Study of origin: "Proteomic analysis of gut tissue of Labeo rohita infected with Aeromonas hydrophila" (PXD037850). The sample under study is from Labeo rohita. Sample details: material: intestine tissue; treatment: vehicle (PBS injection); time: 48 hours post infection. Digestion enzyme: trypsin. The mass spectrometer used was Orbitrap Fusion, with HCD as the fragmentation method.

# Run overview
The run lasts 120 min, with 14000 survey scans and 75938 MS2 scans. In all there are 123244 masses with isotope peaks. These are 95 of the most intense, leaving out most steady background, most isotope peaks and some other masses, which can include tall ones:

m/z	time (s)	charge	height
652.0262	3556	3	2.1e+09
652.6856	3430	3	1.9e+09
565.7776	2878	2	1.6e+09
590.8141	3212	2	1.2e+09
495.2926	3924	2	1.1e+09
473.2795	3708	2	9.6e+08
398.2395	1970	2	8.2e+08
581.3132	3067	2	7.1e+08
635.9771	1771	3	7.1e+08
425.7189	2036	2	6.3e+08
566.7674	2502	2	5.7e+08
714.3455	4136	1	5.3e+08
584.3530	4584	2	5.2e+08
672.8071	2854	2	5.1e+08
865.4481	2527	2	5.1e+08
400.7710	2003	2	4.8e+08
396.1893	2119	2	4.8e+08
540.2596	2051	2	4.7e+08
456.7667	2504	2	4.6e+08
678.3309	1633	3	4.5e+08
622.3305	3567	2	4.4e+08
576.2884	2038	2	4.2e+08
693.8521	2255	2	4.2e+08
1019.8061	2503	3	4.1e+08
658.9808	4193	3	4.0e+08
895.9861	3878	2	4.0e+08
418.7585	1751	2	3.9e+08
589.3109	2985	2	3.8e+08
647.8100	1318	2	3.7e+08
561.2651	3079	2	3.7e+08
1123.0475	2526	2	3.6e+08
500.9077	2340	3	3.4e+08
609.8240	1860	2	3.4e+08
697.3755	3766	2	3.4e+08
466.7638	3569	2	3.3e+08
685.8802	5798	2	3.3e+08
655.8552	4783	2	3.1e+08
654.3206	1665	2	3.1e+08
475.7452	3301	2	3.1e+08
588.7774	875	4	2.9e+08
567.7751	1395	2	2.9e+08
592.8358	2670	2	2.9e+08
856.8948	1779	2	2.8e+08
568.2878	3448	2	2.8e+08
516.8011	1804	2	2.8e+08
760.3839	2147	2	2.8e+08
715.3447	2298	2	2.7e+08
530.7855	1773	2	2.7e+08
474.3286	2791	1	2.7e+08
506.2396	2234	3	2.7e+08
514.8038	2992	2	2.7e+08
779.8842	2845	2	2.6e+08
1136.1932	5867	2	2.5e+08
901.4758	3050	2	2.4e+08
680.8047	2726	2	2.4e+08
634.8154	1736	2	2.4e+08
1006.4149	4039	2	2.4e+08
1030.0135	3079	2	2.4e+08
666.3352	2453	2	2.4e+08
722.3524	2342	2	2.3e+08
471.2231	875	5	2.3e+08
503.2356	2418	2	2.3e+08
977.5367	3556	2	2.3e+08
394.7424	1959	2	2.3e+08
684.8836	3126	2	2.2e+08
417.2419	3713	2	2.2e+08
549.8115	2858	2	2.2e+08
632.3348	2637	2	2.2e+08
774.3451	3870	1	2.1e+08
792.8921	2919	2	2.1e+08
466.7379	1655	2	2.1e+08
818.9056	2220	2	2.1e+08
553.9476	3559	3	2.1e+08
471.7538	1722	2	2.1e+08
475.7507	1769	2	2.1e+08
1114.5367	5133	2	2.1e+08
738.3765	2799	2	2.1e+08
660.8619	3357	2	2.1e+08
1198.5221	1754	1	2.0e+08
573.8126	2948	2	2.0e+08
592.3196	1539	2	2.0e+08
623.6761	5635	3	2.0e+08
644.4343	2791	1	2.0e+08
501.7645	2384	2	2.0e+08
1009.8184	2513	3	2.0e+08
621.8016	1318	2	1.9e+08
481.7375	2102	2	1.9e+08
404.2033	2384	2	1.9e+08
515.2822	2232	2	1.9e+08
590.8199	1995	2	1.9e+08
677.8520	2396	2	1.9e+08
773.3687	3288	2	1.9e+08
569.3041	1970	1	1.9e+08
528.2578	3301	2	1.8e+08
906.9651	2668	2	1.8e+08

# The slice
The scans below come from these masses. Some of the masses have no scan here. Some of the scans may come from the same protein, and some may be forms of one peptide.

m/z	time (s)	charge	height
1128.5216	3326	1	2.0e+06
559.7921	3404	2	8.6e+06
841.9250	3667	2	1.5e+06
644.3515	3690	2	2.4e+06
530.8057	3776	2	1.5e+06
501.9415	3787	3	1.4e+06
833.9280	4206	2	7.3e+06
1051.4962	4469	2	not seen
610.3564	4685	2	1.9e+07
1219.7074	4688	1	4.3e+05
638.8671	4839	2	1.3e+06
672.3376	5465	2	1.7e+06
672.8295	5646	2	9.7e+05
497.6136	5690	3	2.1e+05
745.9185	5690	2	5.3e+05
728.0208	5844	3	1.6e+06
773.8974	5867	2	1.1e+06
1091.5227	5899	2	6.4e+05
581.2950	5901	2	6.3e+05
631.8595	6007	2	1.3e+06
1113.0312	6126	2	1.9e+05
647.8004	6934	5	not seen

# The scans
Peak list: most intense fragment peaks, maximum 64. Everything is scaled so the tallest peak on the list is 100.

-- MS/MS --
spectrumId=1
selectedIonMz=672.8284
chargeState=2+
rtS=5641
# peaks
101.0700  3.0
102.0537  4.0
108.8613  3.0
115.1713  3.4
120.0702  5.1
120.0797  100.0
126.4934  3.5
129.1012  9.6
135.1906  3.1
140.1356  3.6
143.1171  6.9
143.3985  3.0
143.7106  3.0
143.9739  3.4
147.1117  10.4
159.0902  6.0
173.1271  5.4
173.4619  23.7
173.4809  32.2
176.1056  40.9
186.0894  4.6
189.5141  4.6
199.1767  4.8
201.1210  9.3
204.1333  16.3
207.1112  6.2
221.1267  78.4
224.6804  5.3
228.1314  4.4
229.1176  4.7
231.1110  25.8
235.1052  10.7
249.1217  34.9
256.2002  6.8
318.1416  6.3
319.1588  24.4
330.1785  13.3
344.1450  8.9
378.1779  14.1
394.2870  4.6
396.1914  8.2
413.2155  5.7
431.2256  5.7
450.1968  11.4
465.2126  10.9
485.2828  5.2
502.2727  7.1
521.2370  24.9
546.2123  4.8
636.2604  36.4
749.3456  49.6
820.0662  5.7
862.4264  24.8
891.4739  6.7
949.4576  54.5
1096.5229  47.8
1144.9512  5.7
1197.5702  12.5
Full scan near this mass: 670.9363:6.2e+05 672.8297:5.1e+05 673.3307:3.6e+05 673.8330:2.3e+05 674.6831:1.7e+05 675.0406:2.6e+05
Sequences that fit:
* FTFSLLDAMN(deam)GK 0.99
Annotated peaks:
| m/z | ion |
|---|---|
| 120.0797 | imm. F |
| 129.1012 | y(1)-18 |
| 147.1117 | y(1) |
| 173.1271 | internal SL-28 |
| 201.1210 | internal SL |
| 204.1333 | y(2) |
| 207.1112 | internal FS-28 |
| 221.1267 | a(2) |
| 229.1176 | internal LD |
| 231.1110 | b(2)-18 |
| 235.1052 | internal FS |
| 249.1217 | b(2) |
| 319.1588 | y(3) |
| 378.1779 | b(3)-18 |
| 396.1914 | b(3) |
| 450.1968 | y(4) |
| 465.2126 | b(4)-18 |
| 521.2370 | y(5) |
| 636.2604 | y(6) |
| 749.3456 | y(7) |
| 862.4264 | y(8) |
| 949.4576 | y(9) |
| 1096.5229 | y(10) |
| 1197.5702 | y(11) |

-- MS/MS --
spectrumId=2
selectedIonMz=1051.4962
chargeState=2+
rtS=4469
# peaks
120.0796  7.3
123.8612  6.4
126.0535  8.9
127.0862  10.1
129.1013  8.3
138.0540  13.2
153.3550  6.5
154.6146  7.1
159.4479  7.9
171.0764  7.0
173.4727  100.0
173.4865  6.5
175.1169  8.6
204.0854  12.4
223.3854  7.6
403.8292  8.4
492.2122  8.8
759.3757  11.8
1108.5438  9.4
Sequences that fit: no confident match

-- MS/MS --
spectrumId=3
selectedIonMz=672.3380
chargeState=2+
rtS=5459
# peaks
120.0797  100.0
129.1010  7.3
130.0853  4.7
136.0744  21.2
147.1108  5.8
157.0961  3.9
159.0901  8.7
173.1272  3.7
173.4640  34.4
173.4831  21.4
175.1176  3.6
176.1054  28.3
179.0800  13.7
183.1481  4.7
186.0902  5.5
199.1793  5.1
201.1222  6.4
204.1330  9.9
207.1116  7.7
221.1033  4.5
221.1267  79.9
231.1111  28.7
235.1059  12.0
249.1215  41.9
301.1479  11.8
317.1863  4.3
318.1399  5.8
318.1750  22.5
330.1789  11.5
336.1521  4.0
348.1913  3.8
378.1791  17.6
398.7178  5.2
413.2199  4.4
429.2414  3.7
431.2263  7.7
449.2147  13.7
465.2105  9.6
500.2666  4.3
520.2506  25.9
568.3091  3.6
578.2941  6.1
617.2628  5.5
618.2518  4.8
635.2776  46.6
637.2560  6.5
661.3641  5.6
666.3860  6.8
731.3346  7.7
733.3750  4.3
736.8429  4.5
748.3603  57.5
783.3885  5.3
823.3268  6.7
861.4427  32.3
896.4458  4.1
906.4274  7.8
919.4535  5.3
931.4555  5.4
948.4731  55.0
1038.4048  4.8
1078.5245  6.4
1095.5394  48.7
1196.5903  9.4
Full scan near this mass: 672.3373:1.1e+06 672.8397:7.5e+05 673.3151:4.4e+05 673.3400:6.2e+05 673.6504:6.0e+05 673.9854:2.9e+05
Relative to scan 1, this peptide measures about 0.98 Da lighter. Shared peaks include scan 1's b(2), y(1) and y(2). Moved by the same mass: that scan's y(3) to 318.1750, y(4) to 449.2147, y(5) to 520.2506, y(6) to 635.2776, y(7) to 748.3603.
Sequences that fit:
* FTFSLLDAMNGK 0.99
Annotated peaks:
| m/z | ion |
|---|---|
| 120.0797 | imm. F |
| 129.1010 | y(1)-18 |
| 130.0853 | y(1)-17 |
| 147.1108 | y(1) |
| 173.1272 | internal SL-28 |
| 201.1222 | internal SL |
| 204.1330 | y(2) |
| 207.1116 | internal FS-28 |
| 221.1267 | a(2) |
| 231.1111 | b(2)-18 |
| 235.1059 | internal FS |
| 249.1215 | b(2) |
| 301.1479 | y(3)-17 |
| 318.1399 | y(6)^2 |
| 318.1750 | y(3) |
| 330.1789 | internal FSL-18 |
| 336.1521 | internal TFS |
| 348.1913 | internal FSL |
| 378.1791 | b(3)-18 |
| 431.2263 | y(8)^2 |
| 449.2147 | y(4) |
| 465.2105 | b(4)-18 |
| 520.2506 | y(5) |
| 578.2941 | b(5)-18 |
| 617.2628 | y(6)-18 |
| 618.2518 | y(6)-17 |
| 635.2776 | y(6) |
| 731.3346 | y(7)-17 |
| 748.3603 | y(7) |
| 861.4427 | y(8) |
| 931.4555 | y(9)-17 |
| 948.4731 | y(9) |
| 1078.5245 | y(10)-17 |
| 1095.5394 | y(10) |
| 1196.5903 | y(11) |

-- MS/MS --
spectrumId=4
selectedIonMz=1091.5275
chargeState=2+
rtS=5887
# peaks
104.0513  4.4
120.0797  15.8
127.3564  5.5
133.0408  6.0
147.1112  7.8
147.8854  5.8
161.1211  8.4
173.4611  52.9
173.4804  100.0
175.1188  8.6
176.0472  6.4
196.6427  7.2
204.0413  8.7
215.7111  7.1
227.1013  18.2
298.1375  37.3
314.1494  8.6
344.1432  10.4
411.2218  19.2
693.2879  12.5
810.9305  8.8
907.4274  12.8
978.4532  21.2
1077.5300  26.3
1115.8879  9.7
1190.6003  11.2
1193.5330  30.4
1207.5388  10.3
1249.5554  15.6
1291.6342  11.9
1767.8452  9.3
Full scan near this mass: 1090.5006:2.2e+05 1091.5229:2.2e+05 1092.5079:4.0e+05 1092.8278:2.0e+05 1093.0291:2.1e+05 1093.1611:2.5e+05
Sequences that fit:
* DDLFNTNATIVATLTDAC(cam)AR 0.90
Annotated peaks:
| m/z | ion |
|---|---|
| 120.0797 | imm. F |
| 133.0408 | imm. C(cam) |
| 175.1188 | y(1) |
| 344.1432 | b(3) |
| 693.2879 | y(6) |
| 907.4274 | y(8) |
| 978.4532 | y(9) |
| 1077.5300 | y(10) |
| 1190.6003 | y(11) |
| 1291.6342 | y(12) |

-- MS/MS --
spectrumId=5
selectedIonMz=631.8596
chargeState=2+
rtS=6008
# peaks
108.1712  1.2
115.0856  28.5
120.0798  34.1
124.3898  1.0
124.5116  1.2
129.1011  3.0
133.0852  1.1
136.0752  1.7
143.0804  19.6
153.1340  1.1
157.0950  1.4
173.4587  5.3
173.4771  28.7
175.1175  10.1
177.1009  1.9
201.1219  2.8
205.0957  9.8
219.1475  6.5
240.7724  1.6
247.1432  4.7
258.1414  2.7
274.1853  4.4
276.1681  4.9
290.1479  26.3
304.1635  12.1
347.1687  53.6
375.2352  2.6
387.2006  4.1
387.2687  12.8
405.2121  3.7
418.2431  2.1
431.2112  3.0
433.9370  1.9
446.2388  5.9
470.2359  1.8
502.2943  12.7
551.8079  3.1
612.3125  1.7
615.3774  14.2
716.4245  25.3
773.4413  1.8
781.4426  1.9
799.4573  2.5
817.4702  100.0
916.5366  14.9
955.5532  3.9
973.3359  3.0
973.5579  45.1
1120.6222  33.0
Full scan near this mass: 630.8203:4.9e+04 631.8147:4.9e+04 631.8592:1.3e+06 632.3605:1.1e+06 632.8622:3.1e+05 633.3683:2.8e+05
Sequences that fit:
* (carb)-VFGVTTLDIVR 0.85
Annotated peaks:
| m/z | ion |
|---|---|
| 115.0856 | a(1) |
| 120.0798 | imm. F |
| 129.1011 | internal GV-28 |
| 143.0804 | b(1) |
| 157.0950 | internal GV |
| 175.1175 | y(1) |
| 177.1009 | internal FG-28 |
| 201.1219 | internal VT |
| 205.0957 | internal FG |
| 258.1414 | internal GVT |
| 274.1853 | y(2) |
| 290.1479 | b(2) |
| 304.1635 | internal FGV |
| 347.1687 | b(3) |
| 387.2687 | y(3) |
| 405.2121 | internal FGVT |
| 418.2431 | a(4) |
| 431.2112 | internal TTLD |
| 446.2388 | b(4) |
| 502.2943 | y(4) |
| 551.8079 | y(10)-18^2 |
| 615.3774 | y(5) |
| 716.4245 | y(6) |
| 799.4573 | y(7)-18 |
| 817.4702 | y(7) |
| 916.5366 | y(8) |
| 955.5532 | y(9)-18 |
| 973.5579 | y(9) |
| 1120.6222 | y(10) |

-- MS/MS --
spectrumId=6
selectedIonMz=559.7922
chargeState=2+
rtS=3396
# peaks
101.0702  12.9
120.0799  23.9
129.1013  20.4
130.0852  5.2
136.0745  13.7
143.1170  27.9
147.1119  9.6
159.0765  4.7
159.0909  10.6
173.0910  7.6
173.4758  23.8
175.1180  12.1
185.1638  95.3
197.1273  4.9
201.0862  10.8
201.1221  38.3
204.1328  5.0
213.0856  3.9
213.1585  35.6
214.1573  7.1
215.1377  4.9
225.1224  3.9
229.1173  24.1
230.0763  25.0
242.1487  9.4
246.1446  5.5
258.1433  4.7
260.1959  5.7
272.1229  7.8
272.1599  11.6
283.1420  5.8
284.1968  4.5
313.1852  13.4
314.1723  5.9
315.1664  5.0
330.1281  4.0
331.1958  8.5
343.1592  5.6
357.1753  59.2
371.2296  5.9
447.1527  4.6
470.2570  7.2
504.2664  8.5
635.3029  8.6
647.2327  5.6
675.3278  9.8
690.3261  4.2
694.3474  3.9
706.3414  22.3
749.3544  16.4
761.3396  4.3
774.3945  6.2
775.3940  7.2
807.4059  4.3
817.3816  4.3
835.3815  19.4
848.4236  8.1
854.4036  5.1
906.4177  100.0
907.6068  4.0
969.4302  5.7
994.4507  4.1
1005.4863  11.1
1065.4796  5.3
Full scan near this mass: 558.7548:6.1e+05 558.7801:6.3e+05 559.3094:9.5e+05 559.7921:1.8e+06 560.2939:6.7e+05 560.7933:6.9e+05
Sequences that fit:
* LVAEAMDELK 0.99
Annotated peaks:
| m/z | ion |
|---|---|
| 129.1013 | y(1)-18 |
| 130.0852 | y(1)-17 |
| 147.1119 | y(1) |
| 185.1638 | a(2) |
| 213.1585 | b(2) |
| 260.1959 | y(2) |
| 272.1229 | internal AEA |
| 284.1968 | b(3) |
| 371.2296 | y(3)-18 |
| 447.1527 | internal EAMD |
| 504.2664 | y(4) |
| 635.3029 | y(5) |
| 706.3414 | y(6) |
| 835.3815 | y(7) |
| 906.4177 | y(8) |
| 1005.4863 | y(9) |

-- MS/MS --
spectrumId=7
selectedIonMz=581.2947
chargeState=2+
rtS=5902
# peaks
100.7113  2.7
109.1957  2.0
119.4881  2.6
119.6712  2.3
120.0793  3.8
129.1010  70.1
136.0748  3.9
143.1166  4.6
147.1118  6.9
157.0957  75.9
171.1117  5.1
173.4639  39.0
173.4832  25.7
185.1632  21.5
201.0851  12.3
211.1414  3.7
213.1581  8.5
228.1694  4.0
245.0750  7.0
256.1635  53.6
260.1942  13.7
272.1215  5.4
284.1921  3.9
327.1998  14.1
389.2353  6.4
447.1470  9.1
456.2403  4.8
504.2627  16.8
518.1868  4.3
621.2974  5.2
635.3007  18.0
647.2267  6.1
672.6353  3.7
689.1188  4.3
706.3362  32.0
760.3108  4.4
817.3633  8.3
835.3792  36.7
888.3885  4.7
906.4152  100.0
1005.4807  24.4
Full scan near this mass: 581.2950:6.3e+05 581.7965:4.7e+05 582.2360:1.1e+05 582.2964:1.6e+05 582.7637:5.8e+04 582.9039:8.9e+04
Compared with scan 6, this peptide measures about 43.01 Da heavier. Recurring here: scan 6's y(1), y(2), y(4), y(5), y(6), y(7), y(8) and y(9). Shifted by that mass: that scan's b(2) to 256.1635, b(3) to 327.1998.
Sequences that fit:
* (carb)-LVAEAMDELK 0.90
Annotated peaks:
| m/z | ion |
|---|---|
| 129.1010 | a(1) |
| 143.1166 | internal VA-28 |
| 147.1118 | y(1) |
| 157.0957 | b(1) |
| 171.1117 | internal VA |
| 201.0851 | internal AE |
| 228.1694 | a(2) |
| 245.0750 | internal DE |
| 256.1635 | b(2) |
| 260.1942 | y(2) |
| 272.1215 | internal AEA |
| 327.1998 | b(3) |
| 389.2353 | y(3) |
| 447.1470 | internal EAMD |
| 456.2403 | b(4) |
| 504.2627 | y(4) |
| 635.3007 | y(5) |
| 706.3362 | y(6) |
| 817.3633 | y(7)-18 |
| 835.3792 | y(7) |
| 906.4152 | y(8) |
| 1005.4807 | y(9) |

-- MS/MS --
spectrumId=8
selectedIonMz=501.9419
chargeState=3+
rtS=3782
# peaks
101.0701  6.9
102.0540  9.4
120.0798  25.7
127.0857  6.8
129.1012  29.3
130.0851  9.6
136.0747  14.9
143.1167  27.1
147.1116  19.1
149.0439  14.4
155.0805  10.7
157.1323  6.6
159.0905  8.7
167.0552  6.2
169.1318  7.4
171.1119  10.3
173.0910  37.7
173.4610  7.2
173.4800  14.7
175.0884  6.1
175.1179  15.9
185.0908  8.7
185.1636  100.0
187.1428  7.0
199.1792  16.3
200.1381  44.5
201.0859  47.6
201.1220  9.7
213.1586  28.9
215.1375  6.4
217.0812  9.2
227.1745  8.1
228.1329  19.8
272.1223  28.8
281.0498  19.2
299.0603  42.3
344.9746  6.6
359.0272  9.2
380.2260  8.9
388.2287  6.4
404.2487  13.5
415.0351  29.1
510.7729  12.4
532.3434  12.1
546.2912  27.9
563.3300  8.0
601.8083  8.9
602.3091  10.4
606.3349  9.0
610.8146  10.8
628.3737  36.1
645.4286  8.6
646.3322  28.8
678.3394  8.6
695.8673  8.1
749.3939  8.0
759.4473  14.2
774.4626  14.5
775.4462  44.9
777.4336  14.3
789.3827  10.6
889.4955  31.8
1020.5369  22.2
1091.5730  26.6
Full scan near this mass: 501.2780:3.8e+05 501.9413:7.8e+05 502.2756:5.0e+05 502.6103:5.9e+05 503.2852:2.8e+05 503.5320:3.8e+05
Compared with scan 6, this peptide measures about 385.23 Da heavier. Shared peaks include that scan's b(2) and y(1). Shifted by that mass: that scan's y(2) to 645.4286 (y(6) here), y(4) to 889.4955 (y(8) here), y(5) to 1020.5369 (y(9) here), y(6) to 1091.5730 (y(10) here).
Sequences that fit:
* LVAEAMDELKGSIK 0.99
Annotated peaks:
| m/z | ion |
|---|---|
| 102.0540 | imm. E |
| 129.1012 | y(1)-18 |
| 130.0851 | y(1)-17 |
| 147.1116 | y(1) |
| 185.1636 | a(2) |
| 213.1586 | b(2) |
| 272.1223 | internal AEA |
| 404.2487 | y(4) |
| 510.7729 | y(9)^2 |
| 532.3434 | y(5) |
| 546.2912 | y(10)^2 |
| 601.8083 | y(11)-18^2 |
| 602.3091 | y(11)-18^2 13C |
| 610.8146 | y(11)^2 |
| 645.4286 | y(6) |
| 646.3322 | y(12)^2 |
| 695.8673 | y(13)^2 |
| 774.4626 | y(7) |
| 889.4955 | y(8) |
| 1020.5369 | y(9) |
| 1091.5730 | y(10) |

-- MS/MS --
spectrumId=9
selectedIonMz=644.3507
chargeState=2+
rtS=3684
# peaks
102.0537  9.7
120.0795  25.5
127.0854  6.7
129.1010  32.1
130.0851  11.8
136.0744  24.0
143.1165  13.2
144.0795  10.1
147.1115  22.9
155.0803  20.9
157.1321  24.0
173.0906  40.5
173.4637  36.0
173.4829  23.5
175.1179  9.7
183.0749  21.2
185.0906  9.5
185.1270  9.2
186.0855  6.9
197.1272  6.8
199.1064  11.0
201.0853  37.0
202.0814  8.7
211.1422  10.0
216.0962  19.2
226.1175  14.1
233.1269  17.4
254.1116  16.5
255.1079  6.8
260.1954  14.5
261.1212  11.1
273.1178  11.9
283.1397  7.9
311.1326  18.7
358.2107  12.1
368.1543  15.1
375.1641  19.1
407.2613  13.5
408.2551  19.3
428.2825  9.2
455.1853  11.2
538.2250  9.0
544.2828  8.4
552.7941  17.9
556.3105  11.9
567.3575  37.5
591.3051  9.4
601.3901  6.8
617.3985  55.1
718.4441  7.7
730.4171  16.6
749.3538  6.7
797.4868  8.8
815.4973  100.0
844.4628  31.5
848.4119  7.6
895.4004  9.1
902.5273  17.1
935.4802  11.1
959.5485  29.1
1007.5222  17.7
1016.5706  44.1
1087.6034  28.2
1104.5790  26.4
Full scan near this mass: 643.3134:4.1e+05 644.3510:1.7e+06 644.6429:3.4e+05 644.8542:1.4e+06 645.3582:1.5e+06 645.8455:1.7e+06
Sequences that fit:
* EAAGGSPTPLFLK 0.99
Annotated peaks:
| m/z | ion |
|---|---|
| 102.0537 | a(1) |
| 120.0795 | imm. F |
| 129.1010 | y(1)-18 |
| 130.0851 | y(1)-17 |
| 147.1115 | y(1) |
| 173.0906 | a(2) |
| 183.0749 | b(2)-18 |
| 185.0906 | internal SP |
| 186.0855 | internal AGG |
| 199.1064 | internal PT |
| 201.0853 | b(2) |
| 202.0814 | internal GGS |
| 211.1422 | internal PL |
| 254.1116 | b(3)-18 |
| 260.1954 | y(2) |
| 273.1178 | internal AGGS |
| 311.1326 | b(4)-18 |
| 358.2107 | internal PLF |
| 368.1543 | b(5)-18 |
| 407.2613 | y(3) |
| 408.2551 | y(7)^2 |
| 455.1853 | b(6)-18 |
| 556.3105 | internal PTPLF |
| 617.3985 | y(5) |
| 718.4441 | y(6) |
| 797.4868 | y(7)-18 |
| 815.4973 | y(7) |
| 902.5273 | y(8) |
| 959.5485 | y(9) |
| 1016.5706 | y(10) |
| 1087.6034 | y(11) |
Another precursor seems to contribute: AIPYNYPVPVR, charge 2, m/z 644.86; its peaks: y(1) 175.1179, b(2) 185.1270, y(5) 567.3575, y(6) 730.4171, y(7) 844.4628, y(8) 1007.5222, y(9) 1104.5790

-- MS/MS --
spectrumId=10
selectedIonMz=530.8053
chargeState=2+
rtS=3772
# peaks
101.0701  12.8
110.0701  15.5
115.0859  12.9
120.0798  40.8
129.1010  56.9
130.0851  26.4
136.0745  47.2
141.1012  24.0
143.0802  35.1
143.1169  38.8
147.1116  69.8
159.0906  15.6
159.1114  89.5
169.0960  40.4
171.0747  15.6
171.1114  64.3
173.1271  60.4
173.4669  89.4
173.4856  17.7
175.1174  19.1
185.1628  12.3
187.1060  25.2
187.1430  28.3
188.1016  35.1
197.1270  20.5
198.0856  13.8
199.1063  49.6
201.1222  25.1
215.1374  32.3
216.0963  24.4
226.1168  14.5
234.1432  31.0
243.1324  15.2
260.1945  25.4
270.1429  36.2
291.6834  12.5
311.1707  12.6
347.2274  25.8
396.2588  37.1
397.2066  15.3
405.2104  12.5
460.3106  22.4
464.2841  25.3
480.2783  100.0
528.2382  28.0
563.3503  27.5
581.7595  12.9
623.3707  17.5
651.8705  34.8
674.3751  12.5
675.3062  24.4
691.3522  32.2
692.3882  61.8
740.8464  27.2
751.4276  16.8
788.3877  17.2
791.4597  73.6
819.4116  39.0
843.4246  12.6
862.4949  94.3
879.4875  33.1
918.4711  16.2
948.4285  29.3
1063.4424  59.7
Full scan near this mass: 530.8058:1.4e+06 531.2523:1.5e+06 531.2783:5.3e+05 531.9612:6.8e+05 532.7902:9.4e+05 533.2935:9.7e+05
Sequences that fit:
* TPAVEVGFLK 0.99
Annotated peaks:
| m/z | ion |
|---|---|
| 120.0798 | imm. F |
| 129.1010 | y(1)-18 |
| 130.0851 | y(1)-17 |
| 147.1116 | y(1) |
| 171.1114 | a(2) |
| 199.1063 | b(2) |
| 260.1945 | y(2) |
| 270.1429 | b(3) |
| 397.2066 | internal PAVE |
| 464.2841 | y(4) |
| 480.2783 | y(9)^2 |
| 563.3503 | y(5) |
| 674.3751 | y(6)-18 |
| 692.3882 | y(6) |
| 791.4597 | y(7) |
| 862.4949 | y(8) |

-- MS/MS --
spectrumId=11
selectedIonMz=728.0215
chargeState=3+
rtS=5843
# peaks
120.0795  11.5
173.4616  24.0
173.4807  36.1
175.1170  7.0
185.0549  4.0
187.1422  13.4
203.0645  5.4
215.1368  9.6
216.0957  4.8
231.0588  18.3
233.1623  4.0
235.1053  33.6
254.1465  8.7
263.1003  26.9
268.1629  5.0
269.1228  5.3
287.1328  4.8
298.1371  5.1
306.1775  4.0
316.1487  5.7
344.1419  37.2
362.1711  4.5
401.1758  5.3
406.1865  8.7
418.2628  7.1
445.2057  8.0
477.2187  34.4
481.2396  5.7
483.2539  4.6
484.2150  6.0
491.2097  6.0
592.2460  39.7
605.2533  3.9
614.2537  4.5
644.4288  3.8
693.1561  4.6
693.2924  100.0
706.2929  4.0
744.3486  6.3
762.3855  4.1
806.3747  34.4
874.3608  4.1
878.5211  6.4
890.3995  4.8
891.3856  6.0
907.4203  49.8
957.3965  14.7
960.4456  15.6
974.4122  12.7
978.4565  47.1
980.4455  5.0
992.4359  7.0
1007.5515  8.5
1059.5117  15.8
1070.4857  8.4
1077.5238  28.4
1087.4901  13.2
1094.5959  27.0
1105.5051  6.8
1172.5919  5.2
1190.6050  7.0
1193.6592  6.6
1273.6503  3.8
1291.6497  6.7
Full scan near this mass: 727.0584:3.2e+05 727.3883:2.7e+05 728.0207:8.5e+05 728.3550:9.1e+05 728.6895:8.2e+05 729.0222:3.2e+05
The same neutral mass as scan 4, at another charge. The peaks in common include that scan's b(3), y(1), y(6), y(8), y(9), y(10), y(11) and y(12).
Sequences that fit:
* DDLFNTNATIVATLTDAC(cam)AR 0.99
Annotated peaks:
| m/z | ion |
|---|---|
| 120.0795 | imm. F |
| 175.1170 | y(1) |
| 187.1422 | internal TI-28 |
| 203.0645 | a(2) |
| 215.1368 | internal TI |
| 216.0957 | internal NT |
| 231.0588 | b(2) |
| 269.1228 | internal TNA-18 |
| 287.1328 | internal TNA |
| 316.1487 | a(3) |
| 344.1419 | b(3) |
| 401.1758 | internal NTNA |
| 406.1865 | y(3) |
| 445.2057 | y(8)-18^2 |
| 477.2187 | y(4) |
| 491.2097 | b(4) |
| 592.2460 | y(5) |
| 605.2533 | b(5) |
| 693.2924 | y(6) |
| 706.2929 | b(6) |
| 806.3747 | y(7) |
| 890.3995 | y(8)-17 |
| 907.4203 | y(8) |
| 960.4456 | y(9)-18 |
| 974.4122 | b(9)-18 |
| 978.4565 | y(9) |
| 1059.5117 | y(10)-18 |
| 1077.5238 | y(10) |
| 1087.4901 | b(10)-18 |
| 1105.5051 | b(10) |
| 1172.5919 | y(11)-18 |
| 1190.6050 | y(11) |
| 1273.6503 | y(12)-18 |
| 1291.6497 | y(12) |

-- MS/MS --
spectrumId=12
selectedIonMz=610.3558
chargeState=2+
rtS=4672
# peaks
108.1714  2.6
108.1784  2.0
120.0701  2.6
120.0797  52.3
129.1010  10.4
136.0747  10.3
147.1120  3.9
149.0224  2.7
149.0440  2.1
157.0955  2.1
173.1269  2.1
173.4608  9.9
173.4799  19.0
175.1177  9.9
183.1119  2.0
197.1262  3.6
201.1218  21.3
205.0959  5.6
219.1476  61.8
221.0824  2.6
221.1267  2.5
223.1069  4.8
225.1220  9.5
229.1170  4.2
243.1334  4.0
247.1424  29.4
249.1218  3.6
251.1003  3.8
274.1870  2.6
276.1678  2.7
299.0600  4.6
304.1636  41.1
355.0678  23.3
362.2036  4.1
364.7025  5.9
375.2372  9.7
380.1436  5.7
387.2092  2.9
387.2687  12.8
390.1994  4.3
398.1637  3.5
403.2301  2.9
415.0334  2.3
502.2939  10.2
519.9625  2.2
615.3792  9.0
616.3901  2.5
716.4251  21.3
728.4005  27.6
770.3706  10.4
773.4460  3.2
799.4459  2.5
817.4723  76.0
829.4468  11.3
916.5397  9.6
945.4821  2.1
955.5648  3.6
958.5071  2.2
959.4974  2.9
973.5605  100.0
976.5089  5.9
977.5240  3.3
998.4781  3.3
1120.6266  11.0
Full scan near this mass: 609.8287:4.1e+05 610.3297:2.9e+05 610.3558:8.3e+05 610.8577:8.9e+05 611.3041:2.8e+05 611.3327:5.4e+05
Compared with scan 5, the neutral mass is about 43.01 Da lighter. The peaks in common include scan 5's y(3), y(4), y(5), y(6), y(7), y(8), y(9) and y(10). Moved by the same mass: scan 5's b(2) to 247.1424, b(3) to 304.1636, b(4) to 403.2301.
Sequences that fit:
* VFGVTTLDIVR 0.99
Annotated peaks:
| m/z | ion |
|---|---|
| 120.0797 | imm. F |
| 129.1010 | internal GV-28 |
| 157.0955 | internal GV |
| 173.1269 | internal VT-28 |
| 175.1177 | y(1) |
| 183.1119 | internal VT-18 |
| 201.1218 | internal VT |
| 205.0959 | internal FG |
| 219.1476 | a(2) |
| 229.1170 | internal LD |
| 247.1424 | b(2) |
| 274.1870 | y(2) |
| 276.1678 | a(3) |
| 304.1636 | b(3) |
| 375.2372 | a(4) |
| 387.2687 | y(3) |
| 403.2301 | b(4) |
| 502.2939 | y(4) |
| 615.3792 | y(5) |
| 716.4251 | y(6) |
| 817.4723 | y(7) |
| 916.5397 | y(8) |
| 973.5605 | y(9) |
| 1120.6266 | y(10) |

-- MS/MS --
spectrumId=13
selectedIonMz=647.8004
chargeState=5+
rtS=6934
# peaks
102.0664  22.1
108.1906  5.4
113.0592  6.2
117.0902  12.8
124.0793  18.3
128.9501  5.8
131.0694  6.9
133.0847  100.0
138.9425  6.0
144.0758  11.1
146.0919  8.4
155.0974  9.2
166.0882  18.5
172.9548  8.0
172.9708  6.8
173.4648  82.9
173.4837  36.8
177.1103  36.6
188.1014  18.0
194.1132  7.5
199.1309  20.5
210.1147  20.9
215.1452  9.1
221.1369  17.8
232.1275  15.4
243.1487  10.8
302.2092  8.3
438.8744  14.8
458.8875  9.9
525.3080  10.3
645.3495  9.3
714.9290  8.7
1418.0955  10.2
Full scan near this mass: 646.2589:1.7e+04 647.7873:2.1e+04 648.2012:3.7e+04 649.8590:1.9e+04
Sequences that fit: unidentified

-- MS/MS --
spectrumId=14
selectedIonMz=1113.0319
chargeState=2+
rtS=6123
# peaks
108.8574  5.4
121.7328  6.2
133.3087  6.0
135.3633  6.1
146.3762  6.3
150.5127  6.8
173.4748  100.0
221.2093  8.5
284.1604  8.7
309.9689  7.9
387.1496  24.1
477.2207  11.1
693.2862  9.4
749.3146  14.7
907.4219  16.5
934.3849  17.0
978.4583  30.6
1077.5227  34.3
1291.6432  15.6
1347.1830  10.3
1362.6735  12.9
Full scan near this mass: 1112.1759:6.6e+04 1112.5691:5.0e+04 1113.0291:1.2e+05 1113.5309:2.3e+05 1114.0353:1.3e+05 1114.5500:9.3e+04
Sequences that fit:
* (carb)-DDLFNTNATIVATLTDAC(cam)AR 0.40
Annotated peaks:
| m/z | ion |
|---|---|
| 387.1496 | b(3) |
| 477.2207 | y(4) |
| 693.2862 | y(6) |
| 749.3146 | b(6) |
| 907.4219 | y(8) |
| 934.3849 | b(8) |
| 978.4583 | y(9) |
| 1077.5227 | y(10) |
| 1291.6432 | y(12) |
| 1362.6735 | y(13) |

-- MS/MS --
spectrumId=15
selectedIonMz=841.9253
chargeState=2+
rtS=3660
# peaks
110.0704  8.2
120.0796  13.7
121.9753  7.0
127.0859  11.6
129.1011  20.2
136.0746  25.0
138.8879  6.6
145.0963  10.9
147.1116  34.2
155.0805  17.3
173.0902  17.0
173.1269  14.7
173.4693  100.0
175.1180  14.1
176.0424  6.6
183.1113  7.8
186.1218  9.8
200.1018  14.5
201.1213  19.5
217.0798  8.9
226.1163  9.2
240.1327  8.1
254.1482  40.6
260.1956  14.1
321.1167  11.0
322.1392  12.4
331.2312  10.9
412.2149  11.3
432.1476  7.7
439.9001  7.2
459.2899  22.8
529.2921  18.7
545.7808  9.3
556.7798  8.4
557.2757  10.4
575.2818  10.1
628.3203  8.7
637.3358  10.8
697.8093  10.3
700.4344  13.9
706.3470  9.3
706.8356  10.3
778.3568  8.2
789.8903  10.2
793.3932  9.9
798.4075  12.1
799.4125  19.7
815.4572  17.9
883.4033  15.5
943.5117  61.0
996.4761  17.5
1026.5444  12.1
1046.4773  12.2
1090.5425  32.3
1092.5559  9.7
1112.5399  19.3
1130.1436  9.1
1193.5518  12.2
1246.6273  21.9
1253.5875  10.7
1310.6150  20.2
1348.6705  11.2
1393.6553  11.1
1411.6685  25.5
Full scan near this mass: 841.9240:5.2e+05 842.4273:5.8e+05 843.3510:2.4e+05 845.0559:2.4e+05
Sequences that fit:
* ATVTGYM(ox)GADQLGAALK 0.99
Annotated peaks:
| m/z | ion |
|---|---|
| 129.1011 | y(1)-18 |
| 136.0746 | imm. Y |
| 145.0963 | a(2) |
| 147.1116 | y(1) |
| 155.0805 | b(2)-18 |
| 173.0902 | b(2) |
| 173.1269 | internal TV-28 |
| 183.1113 | internal TV-18 |
| 200.1018 | internal GAA |
| 201.1213 | internal TV |
| 254.1482 | b(3)-18 |
| 260.1956 | y(2) |
| 322.1392 | internal TGY |
| 331.2312 | y(3) |
| 412.2149 | b(5)-18 |
| 459.2899 | y(5) |
| 545.7808 | y(11)^2 |
| 575.2818 | b(6)-18 |
| 700.4344 | y(7) |
| 706.3470 | y(14)^2 |
| 815.4572 | y(8) |
| 943.5117 | y(10) |
| 1026.5444 | y(11)-64 |
| 1090.5425 | y(11) |
| 1246.6273 | y(13)-64 |
| 1253.5875 | y(12) |
| 1310.6150 | y(13) |
| 1393.6553 | y(14)-18 |
| 1411.6685 | y(14) |

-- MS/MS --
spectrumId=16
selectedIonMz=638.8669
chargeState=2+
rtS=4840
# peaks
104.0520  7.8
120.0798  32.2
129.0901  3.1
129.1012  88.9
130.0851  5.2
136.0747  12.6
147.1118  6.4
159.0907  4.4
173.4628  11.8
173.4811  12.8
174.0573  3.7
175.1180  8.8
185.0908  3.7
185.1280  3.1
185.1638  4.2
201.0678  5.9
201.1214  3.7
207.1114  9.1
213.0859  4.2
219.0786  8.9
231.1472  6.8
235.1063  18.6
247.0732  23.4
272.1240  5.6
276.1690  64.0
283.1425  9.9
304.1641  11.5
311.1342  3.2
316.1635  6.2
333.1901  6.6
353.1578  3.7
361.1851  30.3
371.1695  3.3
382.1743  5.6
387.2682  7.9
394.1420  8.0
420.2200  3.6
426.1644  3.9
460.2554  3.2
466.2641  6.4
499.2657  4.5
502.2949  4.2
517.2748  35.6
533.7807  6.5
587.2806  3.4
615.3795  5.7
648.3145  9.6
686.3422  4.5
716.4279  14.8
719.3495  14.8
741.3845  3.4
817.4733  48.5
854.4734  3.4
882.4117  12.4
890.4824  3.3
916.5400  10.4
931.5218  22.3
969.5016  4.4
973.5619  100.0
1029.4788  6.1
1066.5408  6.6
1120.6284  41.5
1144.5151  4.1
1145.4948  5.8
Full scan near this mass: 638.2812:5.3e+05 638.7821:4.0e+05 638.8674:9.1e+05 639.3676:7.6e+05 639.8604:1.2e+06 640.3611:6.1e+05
Relative to scan 12, the neutral mass is about 57.02 Da heavier. Shared peaks include scan 12's y(3), y(4), y(5), y(6), y(7), y(8), y(9) and y(10). Shifted by that mass: that scan's b(2) to 304.1641, b(3) to 361.1851, b(4) to 460.2554.
Sequences that fit:
* (cam)-VFGVTTLDIVR 0.85
Annotated peaks:
| m/z | ion |
|---|---|
| 120.0798 | imm. F |
| 129.1012 | a(1) |
| 175.1180 | y(1) |
| 201.1214 | internal VT |
| 276.1690 | a(2) |
| 304.1641 | b(2) |
| 333.1901 | a(3) |
| 361.1851 | b(3) |
| 387.2682 | y(3) |
| 460.2554 | b(4) |
| 502.2949 | y(4) |
| 615.3795 | y(5) |
| 716.4279 | y(6) |
| 817.4733 | y(7) |
| 916.5400 | y(8) |
| 973.5619 | y(9) |
| 1120.6284 | y(10) |

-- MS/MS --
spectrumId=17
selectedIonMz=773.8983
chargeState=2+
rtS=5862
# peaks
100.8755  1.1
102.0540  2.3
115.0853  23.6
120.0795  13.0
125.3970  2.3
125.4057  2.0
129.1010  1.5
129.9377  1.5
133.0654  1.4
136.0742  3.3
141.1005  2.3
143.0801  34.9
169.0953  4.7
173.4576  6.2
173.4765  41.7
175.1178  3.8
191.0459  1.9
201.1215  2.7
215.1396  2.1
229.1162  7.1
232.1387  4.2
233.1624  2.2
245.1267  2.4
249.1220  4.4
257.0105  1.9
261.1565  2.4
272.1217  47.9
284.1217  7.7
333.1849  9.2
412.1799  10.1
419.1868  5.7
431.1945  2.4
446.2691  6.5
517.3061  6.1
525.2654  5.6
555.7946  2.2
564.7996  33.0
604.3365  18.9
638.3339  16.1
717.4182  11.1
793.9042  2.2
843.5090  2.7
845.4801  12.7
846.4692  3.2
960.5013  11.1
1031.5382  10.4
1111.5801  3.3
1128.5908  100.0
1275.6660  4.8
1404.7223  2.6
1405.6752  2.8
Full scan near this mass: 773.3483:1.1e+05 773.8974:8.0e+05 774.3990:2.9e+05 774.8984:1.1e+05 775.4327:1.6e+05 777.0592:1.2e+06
Sequences that fit:
* (carb)-VEFPADQLSALTGR 0.85
Annotated peaks:
| m/z | ion |
|---|---|
| 102.0540 | imm. E |
| 115.0853 | a(1) |
| 120.0795 | imm. F |
| 141.1005 | internal PA-28 |
| 143.0801 | b(1) |
| 169.0953 | internal PA |
| 175.1178 | y(1) |
| 201.1215 | internal LS |
| 215.1396 | internal LT |
| 232.1387 | y(2) |
| 245.1267 | internal FP |
| 272.1217 | b(2) |
| 284.1217 | internal PAD |
| 333.1849 | y(3) |
| 412.1799 | internal PADQ |
| 419.1868 | b(3) |
| 446.2691 | y(4) |
| 517.3061 | y(5) |
| 525.2654 | internal PADQL |
| 555.7946 | y(11)-18^2 |
| 564.7996 | y(11)^2 |
| 604.3365 | y(6) |
| 638.3339 | y(12)^2 |
| 717.4182 | y(7) |
| 845.4801 | y(8) |
| 960.5013 | y(9) |
| 1031.5382 | y(10) |
| 1128.5908 | y(11) |
| 1275.6660 | y(12) |

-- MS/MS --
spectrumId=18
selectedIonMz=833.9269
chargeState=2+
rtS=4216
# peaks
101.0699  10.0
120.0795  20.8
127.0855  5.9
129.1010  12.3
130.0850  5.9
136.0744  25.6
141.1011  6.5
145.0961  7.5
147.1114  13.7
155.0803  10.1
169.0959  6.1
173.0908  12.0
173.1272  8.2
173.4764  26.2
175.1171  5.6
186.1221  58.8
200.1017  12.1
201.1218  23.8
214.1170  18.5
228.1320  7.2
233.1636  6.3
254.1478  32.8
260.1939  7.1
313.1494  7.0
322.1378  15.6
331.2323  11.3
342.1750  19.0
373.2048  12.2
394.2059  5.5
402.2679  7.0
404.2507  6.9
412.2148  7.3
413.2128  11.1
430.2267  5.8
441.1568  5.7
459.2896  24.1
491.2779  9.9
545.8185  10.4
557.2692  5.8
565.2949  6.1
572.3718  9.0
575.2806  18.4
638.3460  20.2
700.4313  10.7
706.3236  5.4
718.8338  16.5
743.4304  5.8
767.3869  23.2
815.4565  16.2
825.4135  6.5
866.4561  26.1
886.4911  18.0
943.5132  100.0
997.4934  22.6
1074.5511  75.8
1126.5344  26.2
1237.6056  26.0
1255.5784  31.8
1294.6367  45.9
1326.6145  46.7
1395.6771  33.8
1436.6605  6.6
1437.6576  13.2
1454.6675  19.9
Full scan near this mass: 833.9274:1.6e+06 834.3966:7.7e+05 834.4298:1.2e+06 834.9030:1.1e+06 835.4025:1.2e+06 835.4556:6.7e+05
Relative to scan 15, this peptide measures about 16.00 Da lighter. The peaks in common include scan 15's b(2), y(1), y(2), y(3), y(5), y(7), y(8) and y(10). Moved by the same mass: that scan's y(11) to 1074.5511, y(12) to 1237.6056, y(13) to 1294.6367, y(14) to 1395.6771.
Sequences that fit:
* ATVTGYMGADQLGAALK 0.99
Annotated peaks:
| m/z | ion |
|---|---|
| 101.0699 | imm. Q |
| 129.1010 | y(1)-18 |
| 130.0850 | y(1)-17 |
| 136.0744 | imm. Y |
| 145.0961 | a(2) |
| 147.1114 | y(1) |
| 155.0803 | b(2)-18 |
| 173.0908 | b(2) |
| 173.1272 | internal TV-28 |
| 200.1017 | internal GAA |
| 201.1218 | internal TV |
| 254.1478 | b(3)-18 |
| 260.1939 | y(2) |
| 322.1378 | internal TGY |
| 331.2323 | y(3) |
| 373.2048 | b(4) |
| 402.2679 | y(4) |
| 412.2148 | b(5)-18 |
| 430.2267 | b(5) |
| 459.2896 | y(5) |
| 572.3718 | y(6) |
| 575.2806 | b(6)-18 |
| 700.4313 | y(7) |
| 706.3236 | b(7)-18 |
| 815.4565 | y(8) |
| 825.4135 | parent-17^2 |
| 886.4911 | y(9) |
| 943.5132 | y(10) |
| 1074.5511 | y(11) |
| 1237.6056 | y(12) |
| 1294.6367 | y(13) |
| 1395.6771 | y(14) |
Another precursor seems to contribute: NVQAEEMVEFSSGLK, charge 2, m/z 834.40; its peaks: b(2) 214.1170, b(3) 342.1750, b(4) 413.2128, y(5) 491.2779, y(6) 638.3460, y(7) 767.3869, y(8) 866.4561, y(9) 997.4934, y(10) 1126.5344, y(11) 1255.5784, y(12) 1326.6145, y(13) 1454.6675

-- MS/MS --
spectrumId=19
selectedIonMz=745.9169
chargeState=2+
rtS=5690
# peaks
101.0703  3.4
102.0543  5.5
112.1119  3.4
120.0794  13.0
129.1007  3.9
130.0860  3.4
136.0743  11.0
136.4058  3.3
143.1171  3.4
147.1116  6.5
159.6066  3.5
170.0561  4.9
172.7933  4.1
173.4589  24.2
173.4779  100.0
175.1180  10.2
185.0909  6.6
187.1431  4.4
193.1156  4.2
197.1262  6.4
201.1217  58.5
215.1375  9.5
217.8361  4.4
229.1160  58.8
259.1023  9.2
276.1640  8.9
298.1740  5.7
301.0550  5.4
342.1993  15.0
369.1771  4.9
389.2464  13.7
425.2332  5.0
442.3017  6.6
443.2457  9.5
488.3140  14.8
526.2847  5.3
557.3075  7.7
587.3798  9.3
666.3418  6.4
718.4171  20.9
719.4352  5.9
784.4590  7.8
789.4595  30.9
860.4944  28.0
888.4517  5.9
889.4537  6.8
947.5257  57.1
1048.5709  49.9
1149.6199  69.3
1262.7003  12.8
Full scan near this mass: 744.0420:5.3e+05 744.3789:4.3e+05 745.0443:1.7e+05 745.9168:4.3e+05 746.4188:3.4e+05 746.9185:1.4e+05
Sequences that fit:
* DLLTTSAAMVVLTR 0.99
Annotated peaks:
| m/z | ion |
|---|---|
| 175.1180 | y(1) |
| 187.1431 | internal LT-28 |
| 197.1262 | internal LT-18 |
| 201.1217 | a(2) |
| 215.1375 | internal LT |
| 229.1160 | b(2) |
| 276.1640 | y(2) |
| 342.1993 | b(3) |
| 389.2464 | y(3) |
| 425.2332 | b(4)-18 |
| 443.2457 | b(4) |
| 488.3140 | y(4) |
| 526.2847 | b(5)-18 |
| 587.3798 | y(5) |
| 718.4171 | y(6) |
| 789.4595 | y(7) |
| 860.4944 | y(8) |
| 947.5257 | y(9) |
| 1048.5709 | y(10) |
| 1149.6199 | y(11) |
| 1262.7003 | y(12) |

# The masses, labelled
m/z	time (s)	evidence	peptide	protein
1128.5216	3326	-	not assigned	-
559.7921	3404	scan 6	LVAEAMDELK	Malate dehydrogenase (A0ABQ8MA10)
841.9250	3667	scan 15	ATVTGYM(ox)GADQLGAALK	Malate dehydrogenase (A0ABQ8MA10)
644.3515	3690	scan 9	EAAGGSPTPLFLK	Tapasin-related-like protein (A0A498NJV6)
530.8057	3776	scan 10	TPAVEVGFLK	Tapasin-related-like protein (A0A498NJV6)
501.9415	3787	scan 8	LVAEAMDELKGSIK	Malate dehydrogenase (A0ABQ8MA10)
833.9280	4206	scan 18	ATVTGYMGADQLGAALK	Malate dehydrogenase (A0ABQ8MA10)
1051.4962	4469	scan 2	not assigned	-
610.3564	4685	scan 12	VFGVTTLDIVR	Malate dehydrogenase (A0ABQ8MA10)
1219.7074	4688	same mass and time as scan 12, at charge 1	VFGVTTLDIVR	Malate dehydrogenase (A0ABQ8MA10)
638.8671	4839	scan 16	(cam)-VFGVTTLDIVR	Malate dehydrogenase (A0ABQ8MA10)
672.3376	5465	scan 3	FTFSLLDAMNGK	Malate dehydrogenase (A0ABQ8MA10)
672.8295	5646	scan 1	FTFSLLDAMN(deam)GK	Malate dehydrogenase (A0ABQ8MA10)
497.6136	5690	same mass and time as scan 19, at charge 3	DLLTTSAAMVVLTR	Tapasin-related-like protein (A0A498NJV6)
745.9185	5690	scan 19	DLLTTSAAMVVLTR	Tapasin-related-like protein (A0A498NJV6)
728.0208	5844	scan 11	DDLFNTNATIVATLTDAC(cam)AR	Malate dehydrogenase (A0ABQ8MA10)
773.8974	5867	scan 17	(carb)-VEFPADQLSALTGR	Malate dehydrogenase (A0ABQ8MA10)
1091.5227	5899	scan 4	DDLFNTNATIVATLTDAC(cam)AR	Malate dehydrogenase (A0ABQ8MA10)
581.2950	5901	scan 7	(carb)-LVAEAMDELK	Malate dehydrogenase (A0ABQ8MA10)
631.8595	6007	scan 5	(carb)-VFGVTTLDIVR	Malate dehydrogenase (A0ABQ8MA10)
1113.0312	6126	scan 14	(carb)-DDLFNTNATIVATLTDAC(cam)AR (only a guess)	Malate dehydrogenase (A0ABQ8MA10), if the peptide is right
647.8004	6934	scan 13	not assigned	-

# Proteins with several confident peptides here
- Scans 1, 3, 4, 5, 6, 7, 8, 11, 12, 15, 16, 17 and 18: 7 peptides of Malate dehydrogenase (H4Q32_022221, A0ABQ8MA10). These scans cover residues 74-90, 110-129, 165-175, 215-228, 257-268 and 314-327 of its 337 residues. Scan 14 may belong here too.
- Scans 9, 10 and 19: 3 peptides of Tapasin-related-like protein (ROHU_016403, A0A498NJV6). These scans cover residues 161-184 and 318-330 of its 433 residues.